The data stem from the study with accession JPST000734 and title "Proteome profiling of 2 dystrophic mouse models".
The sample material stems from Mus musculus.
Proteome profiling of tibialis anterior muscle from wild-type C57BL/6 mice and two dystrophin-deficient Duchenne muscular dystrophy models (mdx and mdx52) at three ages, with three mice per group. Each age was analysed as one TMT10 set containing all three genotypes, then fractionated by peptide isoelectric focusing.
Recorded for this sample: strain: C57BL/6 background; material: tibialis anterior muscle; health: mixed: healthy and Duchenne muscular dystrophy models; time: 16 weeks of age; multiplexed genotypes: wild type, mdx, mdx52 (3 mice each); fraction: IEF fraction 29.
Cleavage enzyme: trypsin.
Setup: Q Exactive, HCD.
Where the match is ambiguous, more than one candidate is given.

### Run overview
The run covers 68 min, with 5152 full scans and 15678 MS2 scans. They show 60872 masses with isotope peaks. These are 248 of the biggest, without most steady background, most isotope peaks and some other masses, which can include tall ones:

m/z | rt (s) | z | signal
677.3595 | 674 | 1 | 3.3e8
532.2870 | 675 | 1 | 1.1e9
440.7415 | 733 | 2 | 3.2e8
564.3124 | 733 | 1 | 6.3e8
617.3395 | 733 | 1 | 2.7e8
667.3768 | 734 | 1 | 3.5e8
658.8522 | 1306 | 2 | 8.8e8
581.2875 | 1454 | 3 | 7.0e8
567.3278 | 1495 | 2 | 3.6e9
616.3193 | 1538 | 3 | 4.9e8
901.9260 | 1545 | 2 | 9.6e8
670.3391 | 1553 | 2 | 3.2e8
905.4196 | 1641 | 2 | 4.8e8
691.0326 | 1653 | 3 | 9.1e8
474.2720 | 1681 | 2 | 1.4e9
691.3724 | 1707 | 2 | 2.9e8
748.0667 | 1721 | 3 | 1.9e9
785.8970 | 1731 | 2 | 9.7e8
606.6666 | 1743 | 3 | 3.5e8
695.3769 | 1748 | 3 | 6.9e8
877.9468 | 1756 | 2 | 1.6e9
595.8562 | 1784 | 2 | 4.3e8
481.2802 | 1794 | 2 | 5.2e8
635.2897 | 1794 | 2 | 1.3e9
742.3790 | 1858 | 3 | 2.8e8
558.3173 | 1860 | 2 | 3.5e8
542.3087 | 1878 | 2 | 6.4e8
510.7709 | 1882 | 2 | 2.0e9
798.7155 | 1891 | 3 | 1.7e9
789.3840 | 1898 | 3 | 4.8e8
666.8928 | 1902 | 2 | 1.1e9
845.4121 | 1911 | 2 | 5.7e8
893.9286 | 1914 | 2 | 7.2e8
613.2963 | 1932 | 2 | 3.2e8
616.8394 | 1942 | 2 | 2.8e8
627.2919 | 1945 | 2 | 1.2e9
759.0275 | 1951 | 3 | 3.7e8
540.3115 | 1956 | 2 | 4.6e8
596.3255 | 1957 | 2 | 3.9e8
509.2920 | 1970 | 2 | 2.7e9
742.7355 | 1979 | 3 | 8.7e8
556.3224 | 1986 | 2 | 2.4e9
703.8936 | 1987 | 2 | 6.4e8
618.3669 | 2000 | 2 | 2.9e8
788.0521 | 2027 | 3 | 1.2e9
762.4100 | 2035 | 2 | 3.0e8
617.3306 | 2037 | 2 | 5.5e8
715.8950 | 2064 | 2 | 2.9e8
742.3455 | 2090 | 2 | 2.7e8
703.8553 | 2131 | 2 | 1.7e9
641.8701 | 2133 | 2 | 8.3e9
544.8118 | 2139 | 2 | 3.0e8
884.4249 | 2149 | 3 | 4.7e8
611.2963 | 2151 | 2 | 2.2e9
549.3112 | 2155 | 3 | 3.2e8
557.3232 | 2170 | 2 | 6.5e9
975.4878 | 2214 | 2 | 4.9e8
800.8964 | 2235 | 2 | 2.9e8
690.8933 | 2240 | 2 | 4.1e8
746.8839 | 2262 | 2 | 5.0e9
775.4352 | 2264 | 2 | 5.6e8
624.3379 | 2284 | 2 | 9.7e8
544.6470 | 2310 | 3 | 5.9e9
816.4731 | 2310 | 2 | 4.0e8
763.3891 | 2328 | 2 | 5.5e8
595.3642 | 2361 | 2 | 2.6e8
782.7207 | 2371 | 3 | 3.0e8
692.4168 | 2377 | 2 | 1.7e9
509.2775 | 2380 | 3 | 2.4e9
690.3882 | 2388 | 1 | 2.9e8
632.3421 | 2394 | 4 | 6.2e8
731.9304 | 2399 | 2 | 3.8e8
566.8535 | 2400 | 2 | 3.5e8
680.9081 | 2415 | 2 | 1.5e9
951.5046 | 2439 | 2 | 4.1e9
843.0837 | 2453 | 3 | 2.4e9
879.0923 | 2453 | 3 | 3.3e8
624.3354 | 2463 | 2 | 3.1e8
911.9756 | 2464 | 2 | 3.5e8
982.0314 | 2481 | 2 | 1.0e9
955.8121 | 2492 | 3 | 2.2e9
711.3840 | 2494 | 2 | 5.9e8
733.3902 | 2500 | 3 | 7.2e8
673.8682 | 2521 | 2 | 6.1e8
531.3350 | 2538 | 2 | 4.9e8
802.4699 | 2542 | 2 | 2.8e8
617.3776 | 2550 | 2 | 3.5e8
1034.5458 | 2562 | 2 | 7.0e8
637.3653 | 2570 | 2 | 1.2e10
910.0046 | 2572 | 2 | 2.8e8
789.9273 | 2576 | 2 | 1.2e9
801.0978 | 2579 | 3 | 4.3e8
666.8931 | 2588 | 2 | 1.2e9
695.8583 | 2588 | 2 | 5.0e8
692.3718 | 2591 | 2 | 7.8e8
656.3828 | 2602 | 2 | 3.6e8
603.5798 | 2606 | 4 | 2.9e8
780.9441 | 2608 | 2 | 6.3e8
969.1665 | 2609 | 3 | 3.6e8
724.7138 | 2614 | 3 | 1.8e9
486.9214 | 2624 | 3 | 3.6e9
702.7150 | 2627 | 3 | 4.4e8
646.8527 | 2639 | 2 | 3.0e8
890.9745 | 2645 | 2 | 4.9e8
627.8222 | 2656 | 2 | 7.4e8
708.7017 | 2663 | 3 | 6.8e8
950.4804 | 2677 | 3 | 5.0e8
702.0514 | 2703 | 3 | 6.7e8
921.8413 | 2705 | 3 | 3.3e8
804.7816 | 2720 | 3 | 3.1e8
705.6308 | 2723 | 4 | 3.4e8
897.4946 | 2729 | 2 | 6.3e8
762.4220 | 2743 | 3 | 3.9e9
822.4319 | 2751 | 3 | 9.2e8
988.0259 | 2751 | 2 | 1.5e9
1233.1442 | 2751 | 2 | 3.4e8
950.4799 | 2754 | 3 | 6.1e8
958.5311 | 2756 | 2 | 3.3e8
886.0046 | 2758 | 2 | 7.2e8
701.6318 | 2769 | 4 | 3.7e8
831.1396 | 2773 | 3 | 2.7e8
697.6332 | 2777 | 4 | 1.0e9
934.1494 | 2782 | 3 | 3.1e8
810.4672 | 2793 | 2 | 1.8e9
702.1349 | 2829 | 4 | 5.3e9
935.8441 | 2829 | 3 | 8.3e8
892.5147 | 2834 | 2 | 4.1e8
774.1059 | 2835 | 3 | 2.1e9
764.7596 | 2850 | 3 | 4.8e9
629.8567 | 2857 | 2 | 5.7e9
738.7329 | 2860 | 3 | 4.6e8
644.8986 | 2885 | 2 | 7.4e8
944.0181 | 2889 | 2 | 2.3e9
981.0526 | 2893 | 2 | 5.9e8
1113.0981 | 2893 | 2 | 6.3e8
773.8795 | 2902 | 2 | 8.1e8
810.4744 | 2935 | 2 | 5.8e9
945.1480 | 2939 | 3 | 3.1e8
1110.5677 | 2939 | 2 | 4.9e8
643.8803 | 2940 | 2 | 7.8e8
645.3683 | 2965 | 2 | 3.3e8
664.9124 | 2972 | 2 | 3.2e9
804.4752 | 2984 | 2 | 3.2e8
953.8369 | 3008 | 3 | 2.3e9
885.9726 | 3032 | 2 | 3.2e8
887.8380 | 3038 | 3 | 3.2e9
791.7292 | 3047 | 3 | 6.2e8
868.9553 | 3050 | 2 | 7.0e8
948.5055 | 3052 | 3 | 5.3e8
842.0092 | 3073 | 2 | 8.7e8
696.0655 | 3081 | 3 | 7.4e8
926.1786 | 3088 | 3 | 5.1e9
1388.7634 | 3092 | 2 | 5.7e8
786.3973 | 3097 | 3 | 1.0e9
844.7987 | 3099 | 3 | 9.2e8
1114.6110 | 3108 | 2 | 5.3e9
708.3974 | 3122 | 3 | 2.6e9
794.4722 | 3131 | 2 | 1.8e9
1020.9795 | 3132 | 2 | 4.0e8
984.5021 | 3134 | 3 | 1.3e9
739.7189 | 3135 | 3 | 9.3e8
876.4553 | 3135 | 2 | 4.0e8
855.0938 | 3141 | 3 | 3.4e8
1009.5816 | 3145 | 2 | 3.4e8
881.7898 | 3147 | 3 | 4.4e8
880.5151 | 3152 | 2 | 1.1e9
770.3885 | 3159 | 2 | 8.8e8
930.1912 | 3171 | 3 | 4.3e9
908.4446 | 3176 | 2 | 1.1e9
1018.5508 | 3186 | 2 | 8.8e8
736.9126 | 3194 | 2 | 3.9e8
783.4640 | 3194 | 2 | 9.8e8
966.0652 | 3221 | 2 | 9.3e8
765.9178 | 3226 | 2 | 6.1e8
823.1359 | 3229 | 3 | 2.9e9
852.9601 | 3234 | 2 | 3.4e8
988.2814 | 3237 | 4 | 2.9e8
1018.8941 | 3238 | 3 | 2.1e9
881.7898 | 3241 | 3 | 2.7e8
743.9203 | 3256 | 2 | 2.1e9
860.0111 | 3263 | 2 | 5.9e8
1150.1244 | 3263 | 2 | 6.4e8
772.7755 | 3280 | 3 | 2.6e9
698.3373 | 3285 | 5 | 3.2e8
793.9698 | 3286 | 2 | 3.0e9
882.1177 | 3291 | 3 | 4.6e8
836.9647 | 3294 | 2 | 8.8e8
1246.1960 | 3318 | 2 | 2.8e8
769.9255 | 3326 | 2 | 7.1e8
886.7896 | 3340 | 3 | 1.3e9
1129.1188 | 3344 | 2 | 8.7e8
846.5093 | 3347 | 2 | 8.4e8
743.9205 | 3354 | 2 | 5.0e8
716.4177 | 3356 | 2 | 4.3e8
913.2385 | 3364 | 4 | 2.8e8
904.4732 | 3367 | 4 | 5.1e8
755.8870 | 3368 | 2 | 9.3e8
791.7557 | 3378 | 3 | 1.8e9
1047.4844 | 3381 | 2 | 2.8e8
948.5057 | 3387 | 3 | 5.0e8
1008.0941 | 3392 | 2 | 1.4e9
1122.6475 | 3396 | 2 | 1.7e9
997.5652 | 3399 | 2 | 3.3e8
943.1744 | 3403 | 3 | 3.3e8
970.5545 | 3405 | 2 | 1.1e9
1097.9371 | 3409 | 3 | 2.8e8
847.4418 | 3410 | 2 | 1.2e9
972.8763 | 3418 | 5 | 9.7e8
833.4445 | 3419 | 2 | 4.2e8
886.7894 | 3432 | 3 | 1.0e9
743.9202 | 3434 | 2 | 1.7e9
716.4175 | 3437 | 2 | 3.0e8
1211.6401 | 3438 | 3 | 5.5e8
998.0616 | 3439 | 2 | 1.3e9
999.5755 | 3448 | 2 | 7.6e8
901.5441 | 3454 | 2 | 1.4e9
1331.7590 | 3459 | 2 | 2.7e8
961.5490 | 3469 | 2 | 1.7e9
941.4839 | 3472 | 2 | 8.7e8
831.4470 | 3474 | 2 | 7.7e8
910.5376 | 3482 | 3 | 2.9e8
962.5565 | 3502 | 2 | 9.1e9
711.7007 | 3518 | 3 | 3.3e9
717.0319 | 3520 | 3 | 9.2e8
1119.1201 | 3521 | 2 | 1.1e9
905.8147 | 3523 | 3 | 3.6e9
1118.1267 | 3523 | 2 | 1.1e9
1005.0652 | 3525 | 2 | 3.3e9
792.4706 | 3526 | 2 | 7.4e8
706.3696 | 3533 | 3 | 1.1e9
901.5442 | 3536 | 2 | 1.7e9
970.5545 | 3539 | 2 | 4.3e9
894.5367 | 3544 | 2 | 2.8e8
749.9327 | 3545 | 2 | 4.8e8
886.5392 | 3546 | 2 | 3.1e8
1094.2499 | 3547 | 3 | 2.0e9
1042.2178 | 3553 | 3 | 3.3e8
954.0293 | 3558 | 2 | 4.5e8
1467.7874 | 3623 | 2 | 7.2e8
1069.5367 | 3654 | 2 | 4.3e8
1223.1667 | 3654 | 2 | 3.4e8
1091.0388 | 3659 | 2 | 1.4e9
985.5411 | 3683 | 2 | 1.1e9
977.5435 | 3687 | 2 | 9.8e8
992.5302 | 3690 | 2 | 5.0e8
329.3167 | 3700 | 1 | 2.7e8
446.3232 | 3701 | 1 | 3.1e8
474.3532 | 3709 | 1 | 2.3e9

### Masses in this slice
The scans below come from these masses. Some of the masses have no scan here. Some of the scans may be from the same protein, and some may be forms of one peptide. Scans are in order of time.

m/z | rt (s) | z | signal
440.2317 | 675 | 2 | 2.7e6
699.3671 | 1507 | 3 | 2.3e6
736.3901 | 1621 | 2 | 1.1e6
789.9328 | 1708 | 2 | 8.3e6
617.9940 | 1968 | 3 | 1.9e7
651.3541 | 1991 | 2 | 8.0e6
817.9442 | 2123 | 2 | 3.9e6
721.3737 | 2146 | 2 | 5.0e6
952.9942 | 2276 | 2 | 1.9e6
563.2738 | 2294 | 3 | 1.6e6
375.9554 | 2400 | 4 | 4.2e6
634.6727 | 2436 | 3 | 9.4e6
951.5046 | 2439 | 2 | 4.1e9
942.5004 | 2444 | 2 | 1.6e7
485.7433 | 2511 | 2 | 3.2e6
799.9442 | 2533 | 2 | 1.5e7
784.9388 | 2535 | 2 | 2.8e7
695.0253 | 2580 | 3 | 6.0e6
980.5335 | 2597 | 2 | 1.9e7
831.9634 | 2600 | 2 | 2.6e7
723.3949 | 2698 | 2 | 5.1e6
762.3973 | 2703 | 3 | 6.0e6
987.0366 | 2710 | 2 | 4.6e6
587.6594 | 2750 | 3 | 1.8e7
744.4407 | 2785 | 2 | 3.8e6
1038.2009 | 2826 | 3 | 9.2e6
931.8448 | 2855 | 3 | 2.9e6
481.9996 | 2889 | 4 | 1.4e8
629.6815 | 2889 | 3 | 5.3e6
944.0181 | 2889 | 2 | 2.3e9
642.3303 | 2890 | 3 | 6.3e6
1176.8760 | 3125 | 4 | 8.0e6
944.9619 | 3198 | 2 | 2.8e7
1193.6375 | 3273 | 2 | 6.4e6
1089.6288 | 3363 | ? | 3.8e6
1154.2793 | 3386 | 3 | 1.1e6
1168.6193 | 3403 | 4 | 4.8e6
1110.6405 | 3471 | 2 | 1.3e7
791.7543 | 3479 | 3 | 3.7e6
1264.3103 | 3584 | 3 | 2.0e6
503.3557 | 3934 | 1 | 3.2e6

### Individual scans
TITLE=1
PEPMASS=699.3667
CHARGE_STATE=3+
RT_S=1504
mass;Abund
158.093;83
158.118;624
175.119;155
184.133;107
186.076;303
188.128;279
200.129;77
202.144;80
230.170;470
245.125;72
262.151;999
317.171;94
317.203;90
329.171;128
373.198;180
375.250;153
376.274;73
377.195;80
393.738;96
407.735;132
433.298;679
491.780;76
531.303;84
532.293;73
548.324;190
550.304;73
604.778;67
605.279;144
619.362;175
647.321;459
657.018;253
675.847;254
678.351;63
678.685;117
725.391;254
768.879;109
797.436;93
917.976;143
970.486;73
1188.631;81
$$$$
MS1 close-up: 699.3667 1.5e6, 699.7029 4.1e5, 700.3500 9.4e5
Proposed sequence: (+229.16)-SSQDGK(+229.16)VTVETEDSR
P(correct): 90%
Close rivals: none
What each peak is: y1 = 175.119; y2 = 262.151; y11++ = 725.391; b1 = 317.203; b3 = 532.293; b4 = 647.321; b6++ = 531.303; b13++ = 917.976; y1-NH3 = 158.093; y2-NH3 = 245.125; whole tag = 230.170

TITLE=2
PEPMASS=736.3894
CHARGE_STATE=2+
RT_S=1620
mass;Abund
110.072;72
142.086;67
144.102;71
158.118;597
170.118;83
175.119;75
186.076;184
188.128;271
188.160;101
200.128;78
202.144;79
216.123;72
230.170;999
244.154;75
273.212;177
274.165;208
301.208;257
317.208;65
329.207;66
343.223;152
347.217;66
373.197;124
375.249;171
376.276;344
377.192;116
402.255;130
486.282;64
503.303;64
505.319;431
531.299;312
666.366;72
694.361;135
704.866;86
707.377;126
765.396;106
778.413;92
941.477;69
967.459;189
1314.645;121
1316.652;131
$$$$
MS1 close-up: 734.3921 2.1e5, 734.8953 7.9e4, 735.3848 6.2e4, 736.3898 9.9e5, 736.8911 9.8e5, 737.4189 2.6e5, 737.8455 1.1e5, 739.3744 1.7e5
Proposed sequence: (+229.16)-ATEYASDQ(+0.98)K(+229.16)
P(correct): 99%
Close rivals: none
What each peak is: y1 = 376.276; y2 = 505.319; y4 = 707.377; y5 = 778.413; y6 = 941.477; b1 = 301.208; b2 = 402.255; b3 = 531.299; b4 = 694.361; b5 = 765.396; b7 = 967.459; a1 = 273.212; a3 = 503.303; a4 = 666.366; whole tag = 230.170

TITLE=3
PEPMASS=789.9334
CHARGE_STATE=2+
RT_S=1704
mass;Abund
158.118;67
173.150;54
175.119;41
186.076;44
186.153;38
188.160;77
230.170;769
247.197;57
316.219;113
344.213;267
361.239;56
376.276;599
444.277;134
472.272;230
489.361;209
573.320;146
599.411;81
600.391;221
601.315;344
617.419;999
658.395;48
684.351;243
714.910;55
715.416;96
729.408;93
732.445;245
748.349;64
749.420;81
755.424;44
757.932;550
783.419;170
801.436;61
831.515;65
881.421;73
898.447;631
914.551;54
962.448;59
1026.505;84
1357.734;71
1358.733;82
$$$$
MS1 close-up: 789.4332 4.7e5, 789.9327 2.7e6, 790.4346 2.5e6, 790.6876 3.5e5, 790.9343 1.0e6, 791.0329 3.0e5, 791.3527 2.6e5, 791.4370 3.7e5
Proposed sequence: (+229.16)-NQEM(+15.99)VN(+0.98)QIK(+229.16)
P(correct): 99%
Close rivals: none
What each peak is: y1 = 376.276; y2 = 489.361; y3 = 617.419; y4 = 732.445; y5 = 831.515; b1 = 344.213; b2 = 472.272; b3 = 601.315; b4 = 748.349; b6 = 962.448; y3-H2O = 599.411; y3-NH3 = 600.391; y4-NH3 = 715.416; y6-CH4SO = 914.551; b4-CH4SO = 684.351; b5-CH4SO = 783.419; b6-CH4SO = 898.447; b7-CH4SO = 1026.505; a1 = 316.219; a2 = 444.277; a3 = 573.320; parent-CH4SO++ = 757.932; whole tag = 230.170

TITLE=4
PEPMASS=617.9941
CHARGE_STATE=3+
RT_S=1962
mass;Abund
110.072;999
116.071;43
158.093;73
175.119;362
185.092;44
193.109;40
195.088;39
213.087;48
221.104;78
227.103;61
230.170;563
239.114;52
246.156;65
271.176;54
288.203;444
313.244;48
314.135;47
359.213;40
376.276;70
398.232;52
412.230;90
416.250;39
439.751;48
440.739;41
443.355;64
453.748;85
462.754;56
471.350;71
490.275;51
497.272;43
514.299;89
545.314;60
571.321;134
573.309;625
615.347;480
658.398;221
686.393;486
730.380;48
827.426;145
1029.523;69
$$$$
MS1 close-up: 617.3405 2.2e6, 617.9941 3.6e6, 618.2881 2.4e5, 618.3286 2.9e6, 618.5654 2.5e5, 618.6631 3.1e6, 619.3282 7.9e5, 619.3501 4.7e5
Proposed sequence: (+229.16)-DK(+100.02)IHTTPDTPEIR
P(correct): 90%
Close rivals: none
What each peak is: y1 = 175.119; y2 = 288.203; y4 = 514.299; y5 = 615.347; y6 = 730.380; y7 = 827.426; y9 = 1029.523; b2 = 573.309; b3 = 686.393; b4++ = 412.230; b5++ = 462.754; y1-NH3 = 158.093; y2-NH3 = 271.176; y4-NH3 = 497.272; b5-H2O++ = 453.748; a2 = 545.314; a3 = 658.398; int PD-CO = 185.092; int PD = 213.087; int HT-H2O = 221.104; int PE = 227.103; int HT = 239.114; int TPD = 314.135; immonium H = 110.072; whole tag = 230.170

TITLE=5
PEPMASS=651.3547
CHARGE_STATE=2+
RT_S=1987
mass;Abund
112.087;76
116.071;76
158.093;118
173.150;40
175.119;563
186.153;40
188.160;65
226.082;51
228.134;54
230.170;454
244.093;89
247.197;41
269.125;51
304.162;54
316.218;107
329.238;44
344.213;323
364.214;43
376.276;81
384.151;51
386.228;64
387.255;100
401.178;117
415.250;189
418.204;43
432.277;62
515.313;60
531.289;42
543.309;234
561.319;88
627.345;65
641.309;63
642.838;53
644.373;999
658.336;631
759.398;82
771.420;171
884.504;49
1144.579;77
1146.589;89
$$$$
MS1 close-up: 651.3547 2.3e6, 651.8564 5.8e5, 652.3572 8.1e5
Proposed sequence: (+229.16)-NAQN(+0.98)LLNER
P(correct): 99%
Close rivals: none
What each peak is: y1 = 175.119; y2 = 304.162; y3 = 418.204; y4 = 531.289; y5 = 644.373; y6 = 759.398; b1 = 344.213; b2 = 415.250; b3 = 543.309; b4 = 658.336; b5 = 771.420; b6 = 884.504; y1-NH3 = 158.093; y3-NH3 = 401.178; y5-NH3 = 627.345; b4-NH3 = 641.309; a1 = 316.218; a2 = 387.255; a3 = 515.313; parent-NH3++ = 642.838; int LN = 228.134; int QN(+0.98) = 244.093; immonium R-NH3 = 112.087; whole tag = 230.170

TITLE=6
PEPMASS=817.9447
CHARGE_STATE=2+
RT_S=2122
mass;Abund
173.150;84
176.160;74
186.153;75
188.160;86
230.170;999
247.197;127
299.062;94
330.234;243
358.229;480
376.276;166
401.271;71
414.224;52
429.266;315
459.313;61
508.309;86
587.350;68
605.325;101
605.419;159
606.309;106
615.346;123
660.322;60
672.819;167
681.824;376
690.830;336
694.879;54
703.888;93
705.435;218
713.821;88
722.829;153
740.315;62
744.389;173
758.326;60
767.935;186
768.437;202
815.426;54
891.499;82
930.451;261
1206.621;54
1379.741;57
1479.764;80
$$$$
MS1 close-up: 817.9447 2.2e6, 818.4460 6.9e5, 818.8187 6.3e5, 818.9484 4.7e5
Proposed sequence: (+229.16)-QAWEADK(+100.02)TK(+229.16)
P(correct): 90%
Close rivals: none
What each peak is: y1 = 376.276; y3 = 705.435; y5 = 891.499; y7 = 1206.621; b1 = 358.229; b2 = 429.266; b3 = 615.346; b4 = 744.389; b5 = 815.426; b6 = 930.451; y2-H2O = 459.313; a1 = 330.234; a2 = 401.271; a3 = 587.350; whole tag = 230.170

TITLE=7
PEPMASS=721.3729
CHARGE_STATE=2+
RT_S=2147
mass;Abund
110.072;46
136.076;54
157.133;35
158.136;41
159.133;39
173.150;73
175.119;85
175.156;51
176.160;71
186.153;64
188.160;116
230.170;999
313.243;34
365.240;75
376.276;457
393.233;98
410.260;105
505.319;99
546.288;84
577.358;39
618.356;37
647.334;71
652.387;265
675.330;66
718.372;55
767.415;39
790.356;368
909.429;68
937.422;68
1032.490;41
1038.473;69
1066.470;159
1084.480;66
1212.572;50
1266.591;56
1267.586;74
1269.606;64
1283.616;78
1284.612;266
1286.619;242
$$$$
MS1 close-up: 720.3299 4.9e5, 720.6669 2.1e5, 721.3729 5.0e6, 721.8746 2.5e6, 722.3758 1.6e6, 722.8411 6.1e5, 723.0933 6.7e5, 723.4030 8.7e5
Proposed sequence: (+229.16)-YH(+15.99)EDFEK(+229.16)
P(correct): 90%
Close rivals: none
What each peak is: y1 = 376.276; y2 = 505.319; y3 = 652.387; y4 = 767.415; b1 = 393.233; b2 = 546.288; b3 = 675.330; b4 = 790.356; b5 = 937.422; b6 = 1066.470; y6-NH3 = 1032.490; a1 = 365.240; a3 = 647.334; a5 = 909.429; a6 = 1038.473; immonium H = 110.072; immonium Y = 136.076; whole tag = 230.170

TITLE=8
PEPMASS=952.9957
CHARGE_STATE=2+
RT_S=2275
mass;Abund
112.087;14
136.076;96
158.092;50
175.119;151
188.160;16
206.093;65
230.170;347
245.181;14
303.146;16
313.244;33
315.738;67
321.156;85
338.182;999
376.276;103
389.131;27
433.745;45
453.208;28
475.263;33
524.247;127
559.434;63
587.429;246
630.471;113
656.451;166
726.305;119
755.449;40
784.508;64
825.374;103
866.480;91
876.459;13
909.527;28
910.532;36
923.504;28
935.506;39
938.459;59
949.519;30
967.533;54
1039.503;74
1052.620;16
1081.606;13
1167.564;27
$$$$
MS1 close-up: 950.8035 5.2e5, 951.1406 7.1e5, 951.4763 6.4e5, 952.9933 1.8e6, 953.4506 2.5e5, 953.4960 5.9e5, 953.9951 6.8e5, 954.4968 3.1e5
Proposed sequence: (+229.16)-K(+229.16)C(+47.98)QTLVSDADYR
P(correct): 90%
Close rivals: none
What each peak is: y1 = 175.119; y2 = 338.182; y3 = 453.208; y4 = 524.247; y6 = 726.305; y7 = 825.374; y8 = 938.459; y9 = 1039.503; y10 = 1167.564; b1 = 587.429; b3 = 866.480; b4 = 967.533; y1-NH3 = 158.092; y2-NH3 = 321.156; b4-H2O = 949.519; a1 = 559.434; int SDAD = 389.131; immonium R-NH3 = 112.087; immonium Y = 136.076; whole tag = 230.170

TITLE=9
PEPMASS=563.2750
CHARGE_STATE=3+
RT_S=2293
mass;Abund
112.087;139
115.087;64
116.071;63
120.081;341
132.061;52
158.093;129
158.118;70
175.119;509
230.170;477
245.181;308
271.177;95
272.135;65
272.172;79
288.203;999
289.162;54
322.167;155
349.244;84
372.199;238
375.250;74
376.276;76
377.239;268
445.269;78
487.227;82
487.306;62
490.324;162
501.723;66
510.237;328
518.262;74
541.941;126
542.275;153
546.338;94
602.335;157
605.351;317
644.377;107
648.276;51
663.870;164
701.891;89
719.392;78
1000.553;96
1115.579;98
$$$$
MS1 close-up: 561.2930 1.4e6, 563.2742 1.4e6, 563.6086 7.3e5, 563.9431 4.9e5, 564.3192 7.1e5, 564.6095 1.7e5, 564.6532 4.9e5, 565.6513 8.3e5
Proposed sequence: (+229.16)-FLN(+0.98)NFDRDM(+15.99)NR
P(correct): 95%
Close rivals: none
What each peak is: y1 = 175.119; y2 = 289.162; b1 = 377.239; b2 = 490.324; b3 = 605.351; b4 = 719.392; y1-NH3 = 158.093; y2-NH3 = 272.135; y3-CH4SO = 372.199; y4-CH4SO = 487.227; a1 = 349.244; parent-CH4SO+++ = 541.941; immonium R-NH3 = 112.087; immonium F = 120.081; whole tag = 230.170; parent-CH4SO+++ iso1 = 542.275

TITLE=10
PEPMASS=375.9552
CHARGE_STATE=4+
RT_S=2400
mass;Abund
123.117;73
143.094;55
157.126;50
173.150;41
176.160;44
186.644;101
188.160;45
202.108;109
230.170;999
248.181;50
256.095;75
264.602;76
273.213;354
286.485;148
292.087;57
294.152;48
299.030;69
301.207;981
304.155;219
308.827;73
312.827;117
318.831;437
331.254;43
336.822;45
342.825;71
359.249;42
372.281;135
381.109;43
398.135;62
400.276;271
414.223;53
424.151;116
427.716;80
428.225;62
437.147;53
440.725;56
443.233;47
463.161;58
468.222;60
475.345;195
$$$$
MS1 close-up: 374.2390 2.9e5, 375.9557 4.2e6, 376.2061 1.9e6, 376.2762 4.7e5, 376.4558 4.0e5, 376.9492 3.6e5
Proposed sequence: not identified

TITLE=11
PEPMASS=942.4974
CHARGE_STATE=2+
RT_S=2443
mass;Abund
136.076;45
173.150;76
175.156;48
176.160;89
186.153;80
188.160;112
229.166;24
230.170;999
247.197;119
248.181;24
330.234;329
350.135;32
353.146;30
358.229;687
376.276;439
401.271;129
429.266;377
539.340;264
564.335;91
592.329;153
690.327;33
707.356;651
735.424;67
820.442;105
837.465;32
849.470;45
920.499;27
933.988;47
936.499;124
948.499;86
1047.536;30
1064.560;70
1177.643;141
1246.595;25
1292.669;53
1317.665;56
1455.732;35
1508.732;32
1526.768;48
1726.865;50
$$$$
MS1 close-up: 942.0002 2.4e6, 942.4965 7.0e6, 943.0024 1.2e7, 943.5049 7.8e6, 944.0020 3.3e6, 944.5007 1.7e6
Proposed sequence: (+229.16)-QAYDLQSD(-18.01)NVYK(+229.16)
P(correct): 90%
Close rivals: none
What each peak is: y1 = 376.276; y2 = 539.340; y5 = 849.470; y6 = 936.499; y7 = 1064.560; y8 = 1177.643; y9 = 1292.669; y10 = 1455.732; y11 = 1526.768; b1 = 358.229; b2 = 429.266; b3 = 592.329; b4 = 707.356; b5 = 820.442; b6 = 948.499; b9 = 1246.595; b11 = 1508.732; y4-NH3 = 735.424; y7-NH3 = 1047.536; b4-NH3 = 690.327; a1 = 330.234; a2 = 401.271; a3 = 564.335; a6 = 920.499; parent-NH3++ = 933.988; int AYD = 350.135; immonium Y = 136.076; whole tag = 230.170

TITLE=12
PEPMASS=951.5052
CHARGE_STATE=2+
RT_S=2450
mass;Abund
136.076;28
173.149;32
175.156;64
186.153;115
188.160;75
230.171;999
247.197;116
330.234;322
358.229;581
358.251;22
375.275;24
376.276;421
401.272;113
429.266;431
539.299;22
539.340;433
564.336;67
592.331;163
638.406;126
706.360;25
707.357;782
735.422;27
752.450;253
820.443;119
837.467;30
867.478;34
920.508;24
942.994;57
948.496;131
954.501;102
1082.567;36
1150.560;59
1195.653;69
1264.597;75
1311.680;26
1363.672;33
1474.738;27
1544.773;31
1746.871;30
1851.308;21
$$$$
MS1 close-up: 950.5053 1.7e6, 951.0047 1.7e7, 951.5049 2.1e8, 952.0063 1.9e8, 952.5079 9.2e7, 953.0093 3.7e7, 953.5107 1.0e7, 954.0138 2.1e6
Against scan 11, this peptide measures about 18.02 Da heavier. Shared peaks include that scan's b1, b2, b3, b4, b5, b6, y1 and y2. Moved by the same mass: scan 11's b9 to 1264.597, y5 to 867.478, y6 to 954.501, y7 to 1082.567, y8 to 1195.653.
Proposed sequence: (+229.16)-QAYDLQSDNVYK(+229.16)
P(correct): 99%
Close rivals: none
What each peak is: y1 = 376.276; y2 = 539.340; y3 = 638.406; y4 = 752.450; y5 = 867.478; y6 = 954.501; y7 = 1082.567; y8 = 1195.653; y11 = 1544.773; b1 = 358.229; b2 = 429.266; b3 = 592.331; b4 = 707.357; b5 = 820.443; b6 = 948.496; b8 = 1150.560; b9 = 1264.597; b10 = 1363.672; y4-NH3 = 735.422; a1 = 330.234; a2 = 401.272; a3 = 564.336; a6 = 920.508; parent-NH3++ = 942.994; immonium Y = 136.076; whole tag = 230.171

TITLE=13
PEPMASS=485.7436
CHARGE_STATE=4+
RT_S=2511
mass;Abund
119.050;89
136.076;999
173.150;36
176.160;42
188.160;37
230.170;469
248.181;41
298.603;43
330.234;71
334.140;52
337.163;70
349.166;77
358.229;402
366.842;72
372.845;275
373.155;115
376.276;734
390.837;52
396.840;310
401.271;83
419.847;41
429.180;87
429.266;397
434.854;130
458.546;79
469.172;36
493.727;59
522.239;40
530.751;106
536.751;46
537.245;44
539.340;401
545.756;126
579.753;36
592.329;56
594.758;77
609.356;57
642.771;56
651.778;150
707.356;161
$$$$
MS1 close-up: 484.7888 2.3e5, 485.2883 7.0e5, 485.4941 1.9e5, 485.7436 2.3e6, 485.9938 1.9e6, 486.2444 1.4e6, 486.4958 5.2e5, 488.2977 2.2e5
Against scan 12, the neutral mass is about 37.95 Da heavier. Shared peaks include scan 12's b1, b2, b3, b4, y1 and y2.
Proposed sequence: (+229.16)-QAYDLQSDNVYK(+229.16) and a calcium ion in place of two protons (+37.947 Da), position not fixed by the fragments
P(correct): 90%
Close rivals: none
What each peak is: y1 = 376.276; y2 = 539.340; b1 = 358.229; b2 = 429.266; b3 = 592.329; b4 = 707.356; a1 = 330.234; a2 = 401.271; immonium Y = 136.076; whole tag = 230.170

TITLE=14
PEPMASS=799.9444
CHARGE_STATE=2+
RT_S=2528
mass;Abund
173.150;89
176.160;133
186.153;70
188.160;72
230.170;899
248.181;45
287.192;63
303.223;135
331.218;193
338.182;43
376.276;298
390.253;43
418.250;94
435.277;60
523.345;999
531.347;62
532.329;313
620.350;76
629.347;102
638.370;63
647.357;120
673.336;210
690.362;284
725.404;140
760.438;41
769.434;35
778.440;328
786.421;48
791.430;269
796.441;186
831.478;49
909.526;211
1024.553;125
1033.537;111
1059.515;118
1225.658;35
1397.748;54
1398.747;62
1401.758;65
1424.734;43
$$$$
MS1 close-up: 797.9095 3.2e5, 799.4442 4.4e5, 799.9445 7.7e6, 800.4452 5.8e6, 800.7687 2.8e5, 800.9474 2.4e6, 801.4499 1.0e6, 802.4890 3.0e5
Proposed sequence: (+229.16)-TSR(+0.98)DIASDFK(+229.16)
P(correct): 85%
Close rivals: none
What each peak is: y1 = 376.276; y2 = 523.345; y3 = 638.370; y4 = 725.404; y5 = 796.441; y6 = 909.526; y7 = 1024.553; b1 = 331.218; b2 = 418.250; b4 = 690.362; b4-NH3 = 673.336; b5-NH3 = 786.421; b8-NH3 = 1059.515; a1 = 303.223; a2 = 390.253; parent-NH3++ = 791.430; whole tag = 230.170

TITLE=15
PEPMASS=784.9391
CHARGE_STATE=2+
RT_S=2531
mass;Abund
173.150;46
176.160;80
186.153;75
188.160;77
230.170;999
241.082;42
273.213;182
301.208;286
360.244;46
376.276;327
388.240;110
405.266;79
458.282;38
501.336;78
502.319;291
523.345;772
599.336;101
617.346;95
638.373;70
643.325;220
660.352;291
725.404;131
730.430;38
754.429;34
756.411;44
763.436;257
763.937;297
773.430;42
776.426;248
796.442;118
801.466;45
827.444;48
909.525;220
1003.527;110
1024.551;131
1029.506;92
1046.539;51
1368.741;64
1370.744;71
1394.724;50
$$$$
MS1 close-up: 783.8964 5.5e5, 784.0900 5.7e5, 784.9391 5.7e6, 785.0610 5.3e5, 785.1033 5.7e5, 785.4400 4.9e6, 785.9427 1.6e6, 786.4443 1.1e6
Proposed sequence: (+229.16)-ASR(+0.98)DIASDFK(+229.16)
P(correct): 70%
Close rivals: none
What each peak is: y1 = 376.276; y2 = 523.345; y3 = 638.373; y4 = 725.404; y5 = 796.442; y6 = 909.525; y7 = 1024.551; b1 = 301.208; b2 = 388.240; b4 = 660.352; b5 = 773.430; b8 = 1046.539; b4-NH3 = 643.325; b5-NH3 = 756.411; b6-NH3 = 827.444; b8-NH3 = 1029.506; a1 = 273.213; a2 = 360.244; parent-NH3++ = 776.426; whole tag = 230.170

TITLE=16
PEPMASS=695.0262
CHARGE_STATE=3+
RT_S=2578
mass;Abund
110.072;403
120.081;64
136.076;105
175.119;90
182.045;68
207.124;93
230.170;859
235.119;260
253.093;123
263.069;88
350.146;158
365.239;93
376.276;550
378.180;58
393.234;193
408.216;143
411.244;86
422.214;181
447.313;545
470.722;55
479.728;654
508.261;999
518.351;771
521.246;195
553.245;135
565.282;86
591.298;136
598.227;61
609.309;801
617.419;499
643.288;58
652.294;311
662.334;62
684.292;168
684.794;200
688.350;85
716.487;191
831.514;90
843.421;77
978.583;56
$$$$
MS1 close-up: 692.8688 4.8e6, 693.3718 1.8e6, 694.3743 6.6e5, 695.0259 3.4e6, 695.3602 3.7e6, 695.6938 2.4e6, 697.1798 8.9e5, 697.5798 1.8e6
Proposed sequence: (+229.16)-YN(+0.98)TPHDM(+15.99)FDVVAAK(+229.16)
P(correct): 99%
Close rivals: none
What each peak is: y1 = 376.276; y2 = 447.313; y3 = 518.351; y4 = 617.419; y5 = 716.487; y6 = 831.514; y7 = 978.583; b1 = 393.234; b2 = 508.261; b3 = 609.309; b5 = 843.421; b5++ = 422.214; b6++ = 479.728; b7++ = 553.245; b9++ = 684.292; b3-H2O = 591.298; b4-H2O = 688.350; b6-H2O++ = 470.722; a1 = 365.239; int PH-CO = 207.124; int PH = 235.119; int HD = 253.093; int DM(+15.99) = 263.069; int PHD = 350.146; immonium H = 110.072; immonium F = 120.081; immonium Y = 136.076; whole tag = 230.170; b9++ iso1 = 684.794

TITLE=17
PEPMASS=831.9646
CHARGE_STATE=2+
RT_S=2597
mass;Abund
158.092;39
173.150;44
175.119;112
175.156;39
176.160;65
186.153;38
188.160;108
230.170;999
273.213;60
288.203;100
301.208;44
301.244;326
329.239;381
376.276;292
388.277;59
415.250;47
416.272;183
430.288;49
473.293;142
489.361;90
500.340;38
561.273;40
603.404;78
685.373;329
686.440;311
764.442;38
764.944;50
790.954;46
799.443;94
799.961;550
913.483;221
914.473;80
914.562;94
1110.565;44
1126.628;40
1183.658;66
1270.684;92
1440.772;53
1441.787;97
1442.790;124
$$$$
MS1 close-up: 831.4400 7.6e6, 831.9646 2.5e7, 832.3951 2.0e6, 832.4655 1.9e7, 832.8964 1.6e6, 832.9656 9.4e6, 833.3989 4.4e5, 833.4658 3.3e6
Proposed sequence: (+229.16)-VSGPDLDM(+15.99)NLK(+229.16)
P(correct): 99%
Close rivals: none
What each peak is: y1 = 376.276; y2 = 489.361; y3 = 603.404; b1 = 329.239; b2 = 416.272; b3 = 473.293; b5 = 685.373; b7 = 913.483; y4-CH4SO = 686.440; y8-CH4SO = 1126.628; y9-CH4SO = 1183.658; y10-CH4SO = 1270.684; b9-CH4SO = 1110.565; a1 = 301.244; a2 = 388.277; parent-CH4SO++ = 799.961; whole tag = 230.170

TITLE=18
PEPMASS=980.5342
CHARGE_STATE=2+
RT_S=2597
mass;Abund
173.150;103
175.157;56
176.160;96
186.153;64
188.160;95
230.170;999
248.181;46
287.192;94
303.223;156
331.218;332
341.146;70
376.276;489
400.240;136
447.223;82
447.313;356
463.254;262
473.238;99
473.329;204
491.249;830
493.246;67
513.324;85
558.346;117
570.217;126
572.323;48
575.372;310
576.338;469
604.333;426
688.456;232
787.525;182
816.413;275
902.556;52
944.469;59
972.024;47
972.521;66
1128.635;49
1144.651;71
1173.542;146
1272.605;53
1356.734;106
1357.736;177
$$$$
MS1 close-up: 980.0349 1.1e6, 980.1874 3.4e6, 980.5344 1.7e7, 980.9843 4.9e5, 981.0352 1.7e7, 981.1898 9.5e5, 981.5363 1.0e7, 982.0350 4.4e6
Proposed sequence: (+229.16)-TC(+57.02)LPDQNDVIQAK(+229.16)
P(correct): 99%
Close rivals: none
What each peak is: y1 = 376.276; y2 = 447.313; y3 = 575.372; y4 = 688.456; y5 = 787.525; y6 = 902.556; y8 = 1144.651; y10 = 1356.734; b1 = 331.218; b2 = 491.249; b3 = 604.333; b5 = 816.413; b6 = 944.469; b8 = 1173.542; b9 = 1272.605; y3-NH3 = 558.346; b2-H2O = 473.238; a1 = 303.223; a2 = 463.254; a3 = 576.338; parent-NH3++ = 972.024; int PDQ = 341.146; int PDQND = 570.217; whole tag = 230.170; parent-NH3++ iso1 = 972.521

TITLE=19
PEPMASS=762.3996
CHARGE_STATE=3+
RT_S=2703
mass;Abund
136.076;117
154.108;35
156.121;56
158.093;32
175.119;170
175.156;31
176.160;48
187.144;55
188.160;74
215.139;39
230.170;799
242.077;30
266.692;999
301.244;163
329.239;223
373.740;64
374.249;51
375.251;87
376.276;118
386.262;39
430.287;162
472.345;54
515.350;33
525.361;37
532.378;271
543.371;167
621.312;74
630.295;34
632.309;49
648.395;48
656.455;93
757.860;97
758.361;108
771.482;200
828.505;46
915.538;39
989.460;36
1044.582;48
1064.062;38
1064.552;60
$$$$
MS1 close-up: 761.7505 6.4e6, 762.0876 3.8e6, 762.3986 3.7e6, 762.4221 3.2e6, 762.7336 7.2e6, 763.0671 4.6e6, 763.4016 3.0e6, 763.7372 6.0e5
Proposed sequence: (+229.16)-VTLLDGSEYGC(+57.02)DVDK(+229.16)R
P(correct): 99%
Close rivals: none
What each peak is: y1 = 175.119; y2 = 532.378; y2++ = 266.692; y4++ = 373.740; y8++ = 621.312; y11++ = 757.860; b1 = 329.239; b2 = 430.287; b3 = 543.371; b4 = 656.455; b5 = 771.482; b6 = 828.505; b7 = 915.538; b8 = 1044.582; y1-NH3 = 158.093; y2-NH3 = 515.350; b3-H2O = 525.361; a1 = 301.244; int TL-CO = 187.144; int TL = 215.139; immonium Y = 136.076; whole tag = 230.170; y11++ iso1 = 758.361

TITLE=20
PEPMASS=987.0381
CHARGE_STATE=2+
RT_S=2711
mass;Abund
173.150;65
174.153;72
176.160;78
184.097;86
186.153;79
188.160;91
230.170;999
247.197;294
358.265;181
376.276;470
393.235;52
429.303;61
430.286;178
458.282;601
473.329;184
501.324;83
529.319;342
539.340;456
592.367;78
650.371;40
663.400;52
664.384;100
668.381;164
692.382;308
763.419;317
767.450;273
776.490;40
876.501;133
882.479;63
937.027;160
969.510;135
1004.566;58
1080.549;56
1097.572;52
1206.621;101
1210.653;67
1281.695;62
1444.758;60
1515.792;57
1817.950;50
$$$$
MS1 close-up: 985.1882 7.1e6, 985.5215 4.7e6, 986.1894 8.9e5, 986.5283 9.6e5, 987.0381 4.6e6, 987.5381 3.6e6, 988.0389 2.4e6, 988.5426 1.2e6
Proposed sequence: (+229.16)-K(+100.02)AYALQSDVEYK(+229.16)
P(correct): 90%
Close rivals: none
What each peak is: y1 = 376.276; y2 = 539.340; y3 = 668.381; y4 = 767.450; y5 = 882.479; y6 = 969.510; y7 = 1097.572; y8 = 1210.653; y9 = 1281.695; y10 = 1444.758; y11 = 1515.792; b1 = 458.282; b2 = 529.319; b3 = 692.382; b4 = 763.419; b5 = 876.501; b6 = 1004.566; b8 = 1206.621; y1-H2O = 358.265; y3-H2O = 650.371; y7-NH3 = 1080.549; a1 = 430.286; a2 = 501.324; a3 = 664.384; whole tag = 230.170

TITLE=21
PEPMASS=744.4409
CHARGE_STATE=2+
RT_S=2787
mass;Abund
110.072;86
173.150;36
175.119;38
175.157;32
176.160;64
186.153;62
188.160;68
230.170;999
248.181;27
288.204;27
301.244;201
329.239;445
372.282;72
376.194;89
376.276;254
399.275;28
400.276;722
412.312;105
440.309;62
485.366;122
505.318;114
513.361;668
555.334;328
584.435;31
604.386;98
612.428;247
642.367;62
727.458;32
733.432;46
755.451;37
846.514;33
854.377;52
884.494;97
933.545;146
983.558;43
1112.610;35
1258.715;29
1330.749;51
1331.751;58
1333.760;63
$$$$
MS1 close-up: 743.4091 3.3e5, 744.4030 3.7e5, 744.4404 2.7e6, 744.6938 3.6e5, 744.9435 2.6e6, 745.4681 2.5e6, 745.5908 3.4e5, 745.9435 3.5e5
Proposed sequence: (+229.16)-PIDSLEVEK(+229.16)
P(correct): 99%
Close rivals: none
What each peak is: y1 = 376.276; y2 = 505.318; y3 = 604.386; y4 = 733.432; y5 = 846.514; y6 = 933.545; b2 = 440.309; b3 = 555.334; b4 = 642.367; b5 = 755.451; b6 = 884.494; b7 = 983.558; b8 = 1112.610; a2 = 412.312; a5 = 727.458; whole tag = 230.170

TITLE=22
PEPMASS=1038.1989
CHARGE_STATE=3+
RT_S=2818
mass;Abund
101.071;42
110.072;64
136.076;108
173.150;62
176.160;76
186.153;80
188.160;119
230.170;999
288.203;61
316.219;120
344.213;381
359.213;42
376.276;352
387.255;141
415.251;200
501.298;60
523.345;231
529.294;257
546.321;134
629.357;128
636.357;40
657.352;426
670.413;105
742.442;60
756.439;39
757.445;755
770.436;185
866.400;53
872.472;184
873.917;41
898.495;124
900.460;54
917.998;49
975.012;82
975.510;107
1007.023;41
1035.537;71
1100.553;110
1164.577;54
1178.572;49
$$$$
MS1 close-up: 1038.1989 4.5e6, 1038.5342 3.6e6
Proposed sequence: (+229.16)-NANQIQSDNVYK(+229.16)DEYN(+0.98)SFFK(+229.16)
P(correct): 99%
Close rivals: none
What each peak is: y1 = 376.276; y2 = 523.345; y3 = 670.413; y4 = 757.445; y5 = 872.472; y6 = 1035.537; y7 = 1164.577; y10++ = 900.460; y12++ = 1007.023; b1 = 344.213; b2 = 415.251; b3 = 529.294; b4 = 657.352; b5 = 770.436; b6 = 898.495; b8 = 1100.553; b13++ = 975.012; b16++ = 1178.572; a1 = 316.219; a2 = 387.255; a3 = 501.298; a4 = 629.357; a5 = 742.442; int YK(+229.16)D = 636.357; immonium Q = 101.071; immonium Y = 136.076; whole tag = 230.170; b13++ iso1 = 975.510

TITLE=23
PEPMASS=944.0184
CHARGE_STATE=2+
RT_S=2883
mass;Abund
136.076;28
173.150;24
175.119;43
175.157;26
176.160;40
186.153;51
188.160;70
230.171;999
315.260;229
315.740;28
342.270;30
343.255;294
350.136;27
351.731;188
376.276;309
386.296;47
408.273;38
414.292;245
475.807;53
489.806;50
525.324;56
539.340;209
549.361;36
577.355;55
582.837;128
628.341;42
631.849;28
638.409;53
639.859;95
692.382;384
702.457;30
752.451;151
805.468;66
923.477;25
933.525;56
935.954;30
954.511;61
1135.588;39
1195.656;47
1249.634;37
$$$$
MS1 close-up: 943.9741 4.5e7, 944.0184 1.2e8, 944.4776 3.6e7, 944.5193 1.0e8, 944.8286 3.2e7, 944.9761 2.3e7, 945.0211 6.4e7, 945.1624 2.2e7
Proposed sequence: (+229.16)-IAYDLQSDNVYK(+229.16)
P(correct): 99%
Close rivals: none
What each peak is: y1 = 376.276; y2 = 539.340; y3 = 638.409; y4 = 752.451; y6 = 954.511; y8 = 1195.656; b1 = 343.255; b2 = 414.292; b3 = 577.355; b4 = 692.382; b5 = 805.468; b6 = 933.525; b8 = 1135.588; b9 = 1249.634; a1 = 315.260; a2 = 386.296; a3 = 549.361; int AYD = 350.136; immonium Y = 136.076; whole tag = 230.171

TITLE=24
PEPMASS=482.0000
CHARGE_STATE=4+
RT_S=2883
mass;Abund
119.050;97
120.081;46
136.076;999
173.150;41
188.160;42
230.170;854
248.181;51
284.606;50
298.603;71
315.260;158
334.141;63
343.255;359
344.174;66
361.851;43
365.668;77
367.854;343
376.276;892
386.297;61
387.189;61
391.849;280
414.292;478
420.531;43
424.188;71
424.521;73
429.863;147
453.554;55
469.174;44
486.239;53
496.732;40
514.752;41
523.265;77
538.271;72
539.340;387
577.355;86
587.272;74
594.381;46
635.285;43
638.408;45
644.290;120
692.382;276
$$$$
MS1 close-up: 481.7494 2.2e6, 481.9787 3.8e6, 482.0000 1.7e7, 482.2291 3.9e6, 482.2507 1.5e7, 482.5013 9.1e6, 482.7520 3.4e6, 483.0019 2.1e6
Relative to scan 23, this peptide measures about 37.95 Da heavier. Shared peaks include that scan's b1, b2, b3, b4, y1, y2 and y3.
Proposed sequence: (+229.16)-IAYDLQSDNVYK(+229.16) with a calcium ion in place of two protons (+37.947 Da); the site is not settled
P(correct): 90%
Close rivals: none
What each peak is: y1 = 376.276; y2 = 539.340; y3 = 638.408; y6++ = 496.732; b1 = 343.255; b2 = 414.292; b3 = 577.355; b4 = 692.382; a1 = 315.260; a2 = 386.297; immonium Y = 136.076; whole tag = 230.170

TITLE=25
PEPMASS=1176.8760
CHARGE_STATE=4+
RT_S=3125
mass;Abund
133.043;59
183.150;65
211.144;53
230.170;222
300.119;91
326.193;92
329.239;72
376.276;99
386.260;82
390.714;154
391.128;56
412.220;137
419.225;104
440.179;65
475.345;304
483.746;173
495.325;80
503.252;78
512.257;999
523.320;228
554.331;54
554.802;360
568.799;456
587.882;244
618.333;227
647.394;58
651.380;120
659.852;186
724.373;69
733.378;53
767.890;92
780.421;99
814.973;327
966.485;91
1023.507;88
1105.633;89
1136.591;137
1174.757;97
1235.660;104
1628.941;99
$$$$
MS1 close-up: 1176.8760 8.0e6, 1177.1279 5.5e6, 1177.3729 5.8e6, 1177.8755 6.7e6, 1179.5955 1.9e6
Proposed sequence: (+229.16)-VGHQEGEGLVTEC(+57.02)LPSN(+0.98)GTSVLPLSQGVPQNDGLK(+229.16)GDVK(+229.16)
P(correct): 85%
Close rivals: none
What each peak is: y1 = 376.276; y2 = 475.345; y4 = 647.394; y7 = 1174.757; y7++ = 587.882; y11 = 1628.941; y11++ = 814.973; y17++ = 1105.633; b1 = 329.239; b2 = 386.260; b3 = 523.320; b4 = 651.380; b4++ = 326.193; b5 = 780.421; b5++ = 390.714; b6++ = 419.225; b7 = 966.485; b7++ = 483.746; b8 = 1023.507; b8++ = 512.257; b9 = 1136.591; b9++ = 568.799; b10 = 1235.660; b10++ = 618.333; b12++ = 733.378; b8-H2O++ = 503.252; b11-H2O++ = 659.852; b12-H2O++ = 724.373; a3 = 495.325; int LP-CO = 183.150; int LP = 211.144; int PSN(+0.98) = 300.119; int TEC(+57.02) = 391.128; immonium C(cam) = 133.043; whole tag = 230.170

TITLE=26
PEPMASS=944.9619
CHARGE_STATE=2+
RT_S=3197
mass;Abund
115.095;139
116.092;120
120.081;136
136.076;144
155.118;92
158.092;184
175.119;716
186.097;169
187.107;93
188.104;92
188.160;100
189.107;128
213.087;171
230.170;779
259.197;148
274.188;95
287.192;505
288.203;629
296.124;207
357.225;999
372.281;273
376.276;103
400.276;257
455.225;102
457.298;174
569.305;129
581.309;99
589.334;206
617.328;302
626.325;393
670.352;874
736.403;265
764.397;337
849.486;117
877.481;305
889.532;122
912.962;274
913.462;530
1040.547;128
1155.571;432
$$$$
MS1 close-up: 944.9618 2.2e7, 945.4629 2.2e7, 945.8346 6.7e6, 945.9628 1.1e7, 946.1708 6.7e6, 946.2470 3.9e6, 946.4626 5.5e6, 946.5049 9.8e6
Proposed sequence: (+229.16)-GLGC(+57.02)FLYDTPDM(+15.99)VR
P(correct): 99%
Close rivals: none
What each peak is: y1 = 175.119; y2 = 274.188; b1 = 287.192; b2 = 400.276; b3 = 457.298; b4 = 617.328; b5 = 764.397; b6 = 877.481; b7 = 1040.547; b8 = 1155.571; y1-NH3 = 158.092; y3-CH4SO = 357.225; y5-CH4SO = 569.305; y6-CH4SO = 670.352; a1 = 259.197; a2 = 372.281; a4 = 589.334; a5 = 736.403; a6 = 849.486; parent-CH4SO++ = 912.962; immonium F = 120.081; immonium Y = 136.076; whole tag = 230.170; parent-CH4SO++ iso1 = 913.462

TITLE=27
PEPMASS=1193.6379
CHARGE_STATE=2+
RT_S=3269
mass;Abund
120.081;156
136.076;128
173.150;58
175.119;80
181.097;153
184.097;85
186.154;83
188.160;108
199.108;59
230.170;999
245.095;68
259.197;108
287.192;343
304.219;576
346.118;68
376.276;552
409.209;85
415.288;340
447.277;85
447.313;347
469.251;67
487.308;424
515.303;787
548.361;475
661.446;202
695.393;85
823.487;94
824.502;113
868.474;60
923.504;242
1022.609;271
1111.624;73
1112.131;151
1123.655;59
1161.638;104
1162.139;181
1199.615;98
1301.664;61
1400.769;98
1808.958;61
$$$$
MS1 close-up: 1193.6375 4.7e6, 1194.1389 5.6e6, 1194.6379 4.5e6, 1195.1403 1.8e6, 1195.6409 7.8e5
Proposed sequence: (+229.16)-GK(+100.02)PM(+15.99)LDFETPTYITAK(+229.16)
P(correct): 55%
Close rivals: none
What each peak is: y1 = 376.276; y2 = 447.313; y3 = 548.361; y4 = 661.446; y5 = 824.502; y7 = 1022.609; y8 = 1123.655; b1 = 287.192; b2 = 515.303; b4-CH4SO = 695.393; b6-CH4SO = 923.504; b8-CH4SO = 1199.615; a1 = 259.197; a2 = 487.308; parent-CH4SO++ = 1161.638; int TP-H2O = 181.097; int TP = 199.108; int PM(+15.99) = 245.095; immonium F = 120.081; immonium Y = 136.076; whole tag = 230.170; parent-CH4SO++ iso1 = 1162.139

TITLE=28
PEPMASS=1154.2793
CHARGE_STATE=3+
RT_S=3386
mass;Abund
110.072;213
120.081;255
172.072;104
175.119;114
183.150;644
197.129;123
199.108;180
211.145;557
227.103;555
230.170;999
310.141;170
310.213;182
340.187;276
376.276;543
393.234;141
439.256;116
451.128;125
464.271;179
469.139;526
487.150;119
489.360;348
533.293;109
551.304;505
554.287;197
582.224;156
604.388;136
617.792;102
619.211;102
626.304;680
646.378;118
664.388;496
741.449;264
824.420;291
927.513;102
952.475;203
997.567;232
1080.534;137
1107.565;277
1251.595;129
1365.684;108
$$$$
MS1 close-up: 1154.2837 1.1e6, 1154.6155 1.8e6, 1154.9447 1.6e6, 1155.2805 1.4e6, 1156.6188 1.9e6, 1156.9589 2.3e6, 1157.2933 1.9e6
Proposed sequence: (+229.16)-YASIC(+57.02)QQNGIVPIVEPEILPD(-18.01)GDHDLK(+229.16)
P(correct): 45%
Close rivals: (+229.16)-YASIC(+57.02)QQNGIVPIVEPEILPDGD(-18.01)HDLK(+229.16), probability 45%
The fragments leave the site open.
What each peak is, taking the likeliest candidate: y1 = 376.276; y2 = 489.360; y3 = 604.388; y4 = 741.449; y8 = 1107.565; y8++ = 554.287; b1 = 393.234; b2 = 464.271; b3 = 551.304; b4 = 664.388; b5 = 824.420; b6 = 952.475; b7 = 1080.534; b9 = 1251.595; b3-H2O = 533.293; b4-H2O = 646.378; int IVP = 310.213; int PEI = 340.187; int PIVE = 439.256; int PD(-18.01)GDHD = 619.211; immonium H = 110.072; whole tag = 230.170

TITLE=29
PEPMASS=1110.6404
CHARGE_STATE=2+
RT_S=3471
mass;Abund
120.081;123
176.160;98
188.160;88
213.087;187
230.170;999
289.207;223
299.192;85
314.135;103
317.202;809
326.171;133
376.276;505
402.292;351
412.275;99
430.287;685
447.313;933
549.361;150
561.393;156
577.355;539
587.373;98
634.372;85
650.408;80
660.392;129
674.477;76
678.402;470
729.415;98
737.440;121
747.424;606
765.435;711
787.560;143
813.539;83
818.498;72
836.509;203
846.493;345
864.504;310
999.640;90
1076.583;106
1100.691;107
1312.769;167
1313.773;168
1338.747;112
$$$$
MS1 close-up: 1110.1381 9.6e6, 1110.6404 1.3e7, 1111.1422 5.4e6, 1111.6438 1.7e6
Proposed sequence: (+229.16)-SIFTSVPDTPDLLRAK(+229.16) via the M+2 peak
P(correct): 90%
Close rivals: none
What each peak is: y1 = 376.276; y2 = 447.313; b1 = 317.202; b2 = 430.287; b3 = 577.355; b4 = 678.402; b5 = 765.435; b6 = 864.504; b8 = 1076.583; b2-H2O = 412.275; b4-H2O = 660.392; b5-H2O = 747.424; b6-H2O = 846.493; a1 = 289.207; a2 = 402.292; a3 = 549.361; a4 = 650.408; a5 = 737.440; a6 = 836.509; int PD = 213.087; int PDT = 314.135; int PDL = 326.171; immonium F = 120.081; whole tag = 230.170

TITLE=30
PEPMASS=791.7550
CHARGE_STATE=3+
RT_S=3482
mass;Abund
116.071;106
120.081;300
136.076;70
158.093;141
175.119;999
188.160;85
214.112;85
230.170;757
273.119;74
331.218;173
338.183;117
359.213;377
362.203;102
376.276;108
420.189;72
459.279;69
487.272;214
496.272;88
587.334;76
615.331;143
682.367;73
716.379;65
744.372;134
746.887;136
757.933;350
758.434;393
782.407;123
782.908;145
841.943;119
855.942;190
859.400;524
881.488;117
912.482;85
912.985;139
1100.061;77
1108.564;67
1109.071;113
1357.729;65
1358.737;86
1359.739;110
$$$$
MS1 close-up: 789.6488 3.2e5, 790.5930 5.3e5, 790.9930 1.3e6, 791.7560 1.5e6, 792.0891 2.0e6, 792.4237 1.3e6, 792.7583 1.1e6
Proposed sequence: (+229.16)-EQQEDFK(+229.16)EAFLLFDR
P(correct): 99%
Close rivals: none
What each peak is: y1 = 175.119; y7 = 881.488; y10++ = 757.933; b1 = 359.213; b2 = 487.272; b3 = 615.331; b4 = 744.372; b5 = 859.400; b7++ = 682.367; b8++ = 746.887; b9++ = 782.407; b10++ = 855.942; b11++ = 912.482; y1-NH3 = 158.093; y2-NH3 = 273.119; y3-NH3 = 420.189; a1 = 331.218; a2 = 459.279; a3 = 587.334; a4 = 716.379; immonium F = 120.081; whole tag = 230.170; y10++ iso1 = 758.434; b9++ iso1 = 782.908; b11++ iso1 = 912.985

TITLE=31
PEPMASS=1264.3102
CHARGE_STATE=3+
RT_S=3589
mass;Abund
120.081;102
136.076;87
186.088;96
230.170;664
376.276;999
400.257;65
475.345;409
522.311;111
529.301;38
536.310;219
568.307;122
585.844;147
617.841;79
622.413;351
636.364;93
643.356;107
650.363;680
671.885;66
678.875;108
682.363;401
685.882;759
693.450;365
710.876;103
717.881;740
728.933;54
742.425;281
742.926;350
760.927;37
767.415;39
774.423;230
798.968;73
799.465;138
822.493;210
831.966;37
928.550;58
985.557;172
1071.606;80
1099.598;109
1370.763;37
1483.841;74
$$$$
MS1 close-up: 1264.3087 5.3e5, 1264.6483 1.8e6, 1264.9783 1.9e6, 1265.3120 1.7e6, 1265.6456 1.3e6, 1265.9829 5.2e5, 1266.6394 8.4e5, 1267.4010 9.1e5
Proposed sequence: (+229.16)-M(+15.99)K(+229.16)EE(+14.02)EVEALLAGQEDSNGC(+57.02)INYEAFVK(+229.16)
P(correct): 15%
Close rivals: (+229.16)-M(+15.99)K(+229.16)E(+14.02)EEVEALLAGQEDSNGC(+57.02)INYEAFVK(+229.16), probability 15%; (+229.16)-M(+15.99)K(+229.16)EEE(+14.02)VEALLAGQEDSNGC(+57.02)INYEAFVK(+229.16), probability 15%
The fragments leave the site open.
What each peak is, taking the likeliest candidate: y1 = 376.276; y2 = 475.345; y3 = 622.413; y4 = 693.450; y5 = 822.493; y6 = 985.557; y7 = 1099.598; b5++ = 568.307; b6++ = 617.841; b7++ = 682.363; b8++ = 717.881; b9++ = 774.423; b5-CH4SO = 1071.606; b8-CH4SO = 1370.763; b9-CH4SO = 1483.841; int GQ = 186.088; immonium F = 120.081; immonium Y = 136.076; whole tag = 230.170

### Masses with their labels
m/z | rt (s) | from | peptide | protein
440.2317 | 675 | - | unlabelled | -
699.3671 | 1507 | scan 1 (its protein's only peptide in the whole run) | (+229.16)-SSQDGK(+229.16)VTVETEDSR | Myh3 (rests on one peptide)
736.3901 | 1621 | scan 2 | (+229.16)-ATEYASDQ(+0.98)K(+229.16) | Neb
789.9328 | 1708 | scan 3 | (+229.16)-NQEM(+15.99)VN(+0.98)QIK(+229.16) | Neb
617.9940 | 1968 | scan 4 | (+229.16)-DK(+100.02)IHTTPDTPEIR | Neb
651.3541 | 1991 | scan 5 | (+229.16)-NAQN(+0.98)LLNER | Neb
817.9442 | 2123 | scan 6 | (+229.16)-QAWEADK(+100.02)TK(+229.16) | Neb
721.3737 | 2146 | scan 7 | (+229.16)-YH(+15.99)EDFEK(+229.16) | Neb
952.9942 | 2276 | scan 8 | (+229.16)-K(+229.16)C(+47.98)QTLVSDADYR | Neb
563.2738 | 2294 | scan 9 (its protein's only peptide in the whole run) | (+229.16)-FLN(+0.98)NFDRDM(+15.99)NR | Gbe1 (rests on one peptide)
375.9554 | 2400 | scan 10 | unlabelled | -
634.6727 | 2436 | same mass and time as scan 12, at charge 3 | (+229.16)-QAYDLQSDNVYK(+229.16) | Neb
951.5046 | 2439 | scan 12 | (+229.16)-QAYDLQSDNVYK(+229.16) | Neb
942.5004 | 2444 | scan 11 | (+229.16)-QAYDLQSD(-18.01)NVYK(+229.16) | Neb
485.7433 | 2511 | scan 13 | (+229.16)-QAYDLQSDNVYK(+229.16), carrying a calcium ion in place of two protons (+37.947 Da) at an undetermined site | Neb
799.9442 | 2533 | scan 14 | (+229.16)-TSR(+0.98)DIASDFK(+229.16) | Neb
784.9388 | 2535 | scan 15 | (+229.16)-ASR(+0.98)DIASDFK(+229.16) (uncertain) | Neb, if the peptide is right
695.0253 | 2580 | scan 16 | (+229.16)-YN(+0.98)TPHDM(+15.99)FDVVAAK(+229.16) | Neb
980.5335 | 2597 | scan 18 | (+229.16)-TC(+57.02)LPDQNDVIQAK(+229.16) | Neb
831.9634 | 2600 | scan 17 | (+229.16)-VSGPDLDM(+15.99)NLK(+229.16) | Ahnak
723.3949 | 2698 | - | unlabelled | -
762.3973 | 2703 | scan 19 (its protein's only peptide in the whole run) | (+229.16)-VTLLDGSEYGC(+57.02)DVDK(+229.16)R | Epb41l3 (rests on one peptide)
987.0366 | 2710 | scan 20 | (+229.16)-K(+100.02)AYALQSDVEYK(+229.16) | Neb
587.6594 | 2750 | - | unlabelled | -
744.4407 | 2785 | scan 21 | (+229.16)-PIDSLEVEK(+229.16) | Neb
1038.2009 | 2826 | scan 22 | (+229.16)-NANQIQSDNVYK(+229.16)DEYN(+0.98)SFFK(+229.16) | Neb
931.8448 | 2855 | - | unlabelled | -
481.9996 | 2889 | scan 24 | (+229.16)-IAYDLQSDNVYK(+229.16) plus a calcium ion in place of two protons (+37.947 Da), site not determined | Neb
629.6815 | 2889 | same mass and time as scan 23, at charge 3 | (+229.16)-IAYDLQSDNVYK(+229.16) | Neb
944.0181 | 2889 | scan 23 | (+229.16)-IAYDLQSDNVYK(+229.16) | Neb
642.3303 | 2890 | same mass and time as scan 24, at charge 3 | (+229.16)-IAYDLQSDNVYK(+229.16) with a calcium ion in place of two protons (+37.947 Da); the site is not settled | Neb
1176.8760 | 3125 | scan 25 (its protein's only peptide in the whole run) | (+229.16)-VGHQEGEGLVTEC(+57.02)LPSN(+0.98)GTSVLPLSQGVPQNDGLK(+229.16)GDVK(+229.16) | Xirp1 (rests on one peptide)
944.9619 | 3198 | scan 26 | (+229.16)-GLGC(+57.02)FLYDTPDM(+15.99)VR | Neb
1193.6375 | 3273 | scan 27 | (+229.16)-GK(+100.02)PM(+15.99)LDFETPTYITAK(+229.16) (uncertain) | Neb, if the peptide is right
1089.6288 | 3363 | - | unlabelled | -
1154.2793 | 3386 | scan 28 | (+229.16)-YASIC(+57.02)QQNGIVPIVEPEILPD(-18.01)GDHDLK(+229.16) (site uncertain) | Aldoa (or a close relative)
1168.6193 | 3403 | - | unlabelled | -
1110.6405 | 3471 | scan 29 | (+229.16)-SIFTSVPDTPDLLRAK(+229.16) via the M+2 peak | Neb
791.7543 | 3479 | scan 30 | (+229.16)-EQQEDFK(+229.16)EAFLLFDR | Myl1
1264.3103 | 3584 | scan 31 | (+229.16)-M(+15.99)K(+229.16)EE(+14.02)EVEALLAGQEDSNGC(+57.02)INYEAFVK(+229.16) (only a guess) | Myl1, if the peptide is right
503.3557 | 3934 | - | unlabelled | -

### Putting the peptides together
- Scans 2, 3, 4, 5, 6, 7, 8, 11, 12, 13, 14, 16, 18, 20, 21, 22, 23, 24, 26 and 29: 17 peptides of Nebulin (Neb, A0A571BF58). These scans cover residues 933-944, 1132-1145, 1421-1440, 1690-1698, 1990-1998, 2190-2198, 2293-2302, 2384-2396, 2609-2620, 2640-2651, 4376-4384, 5068-5079, 5104-5112, 5754-5766, 5824-5837, 5894-5909 and 7290-7296 of its 7523 residues. Scans 15 and 27 may belong here too.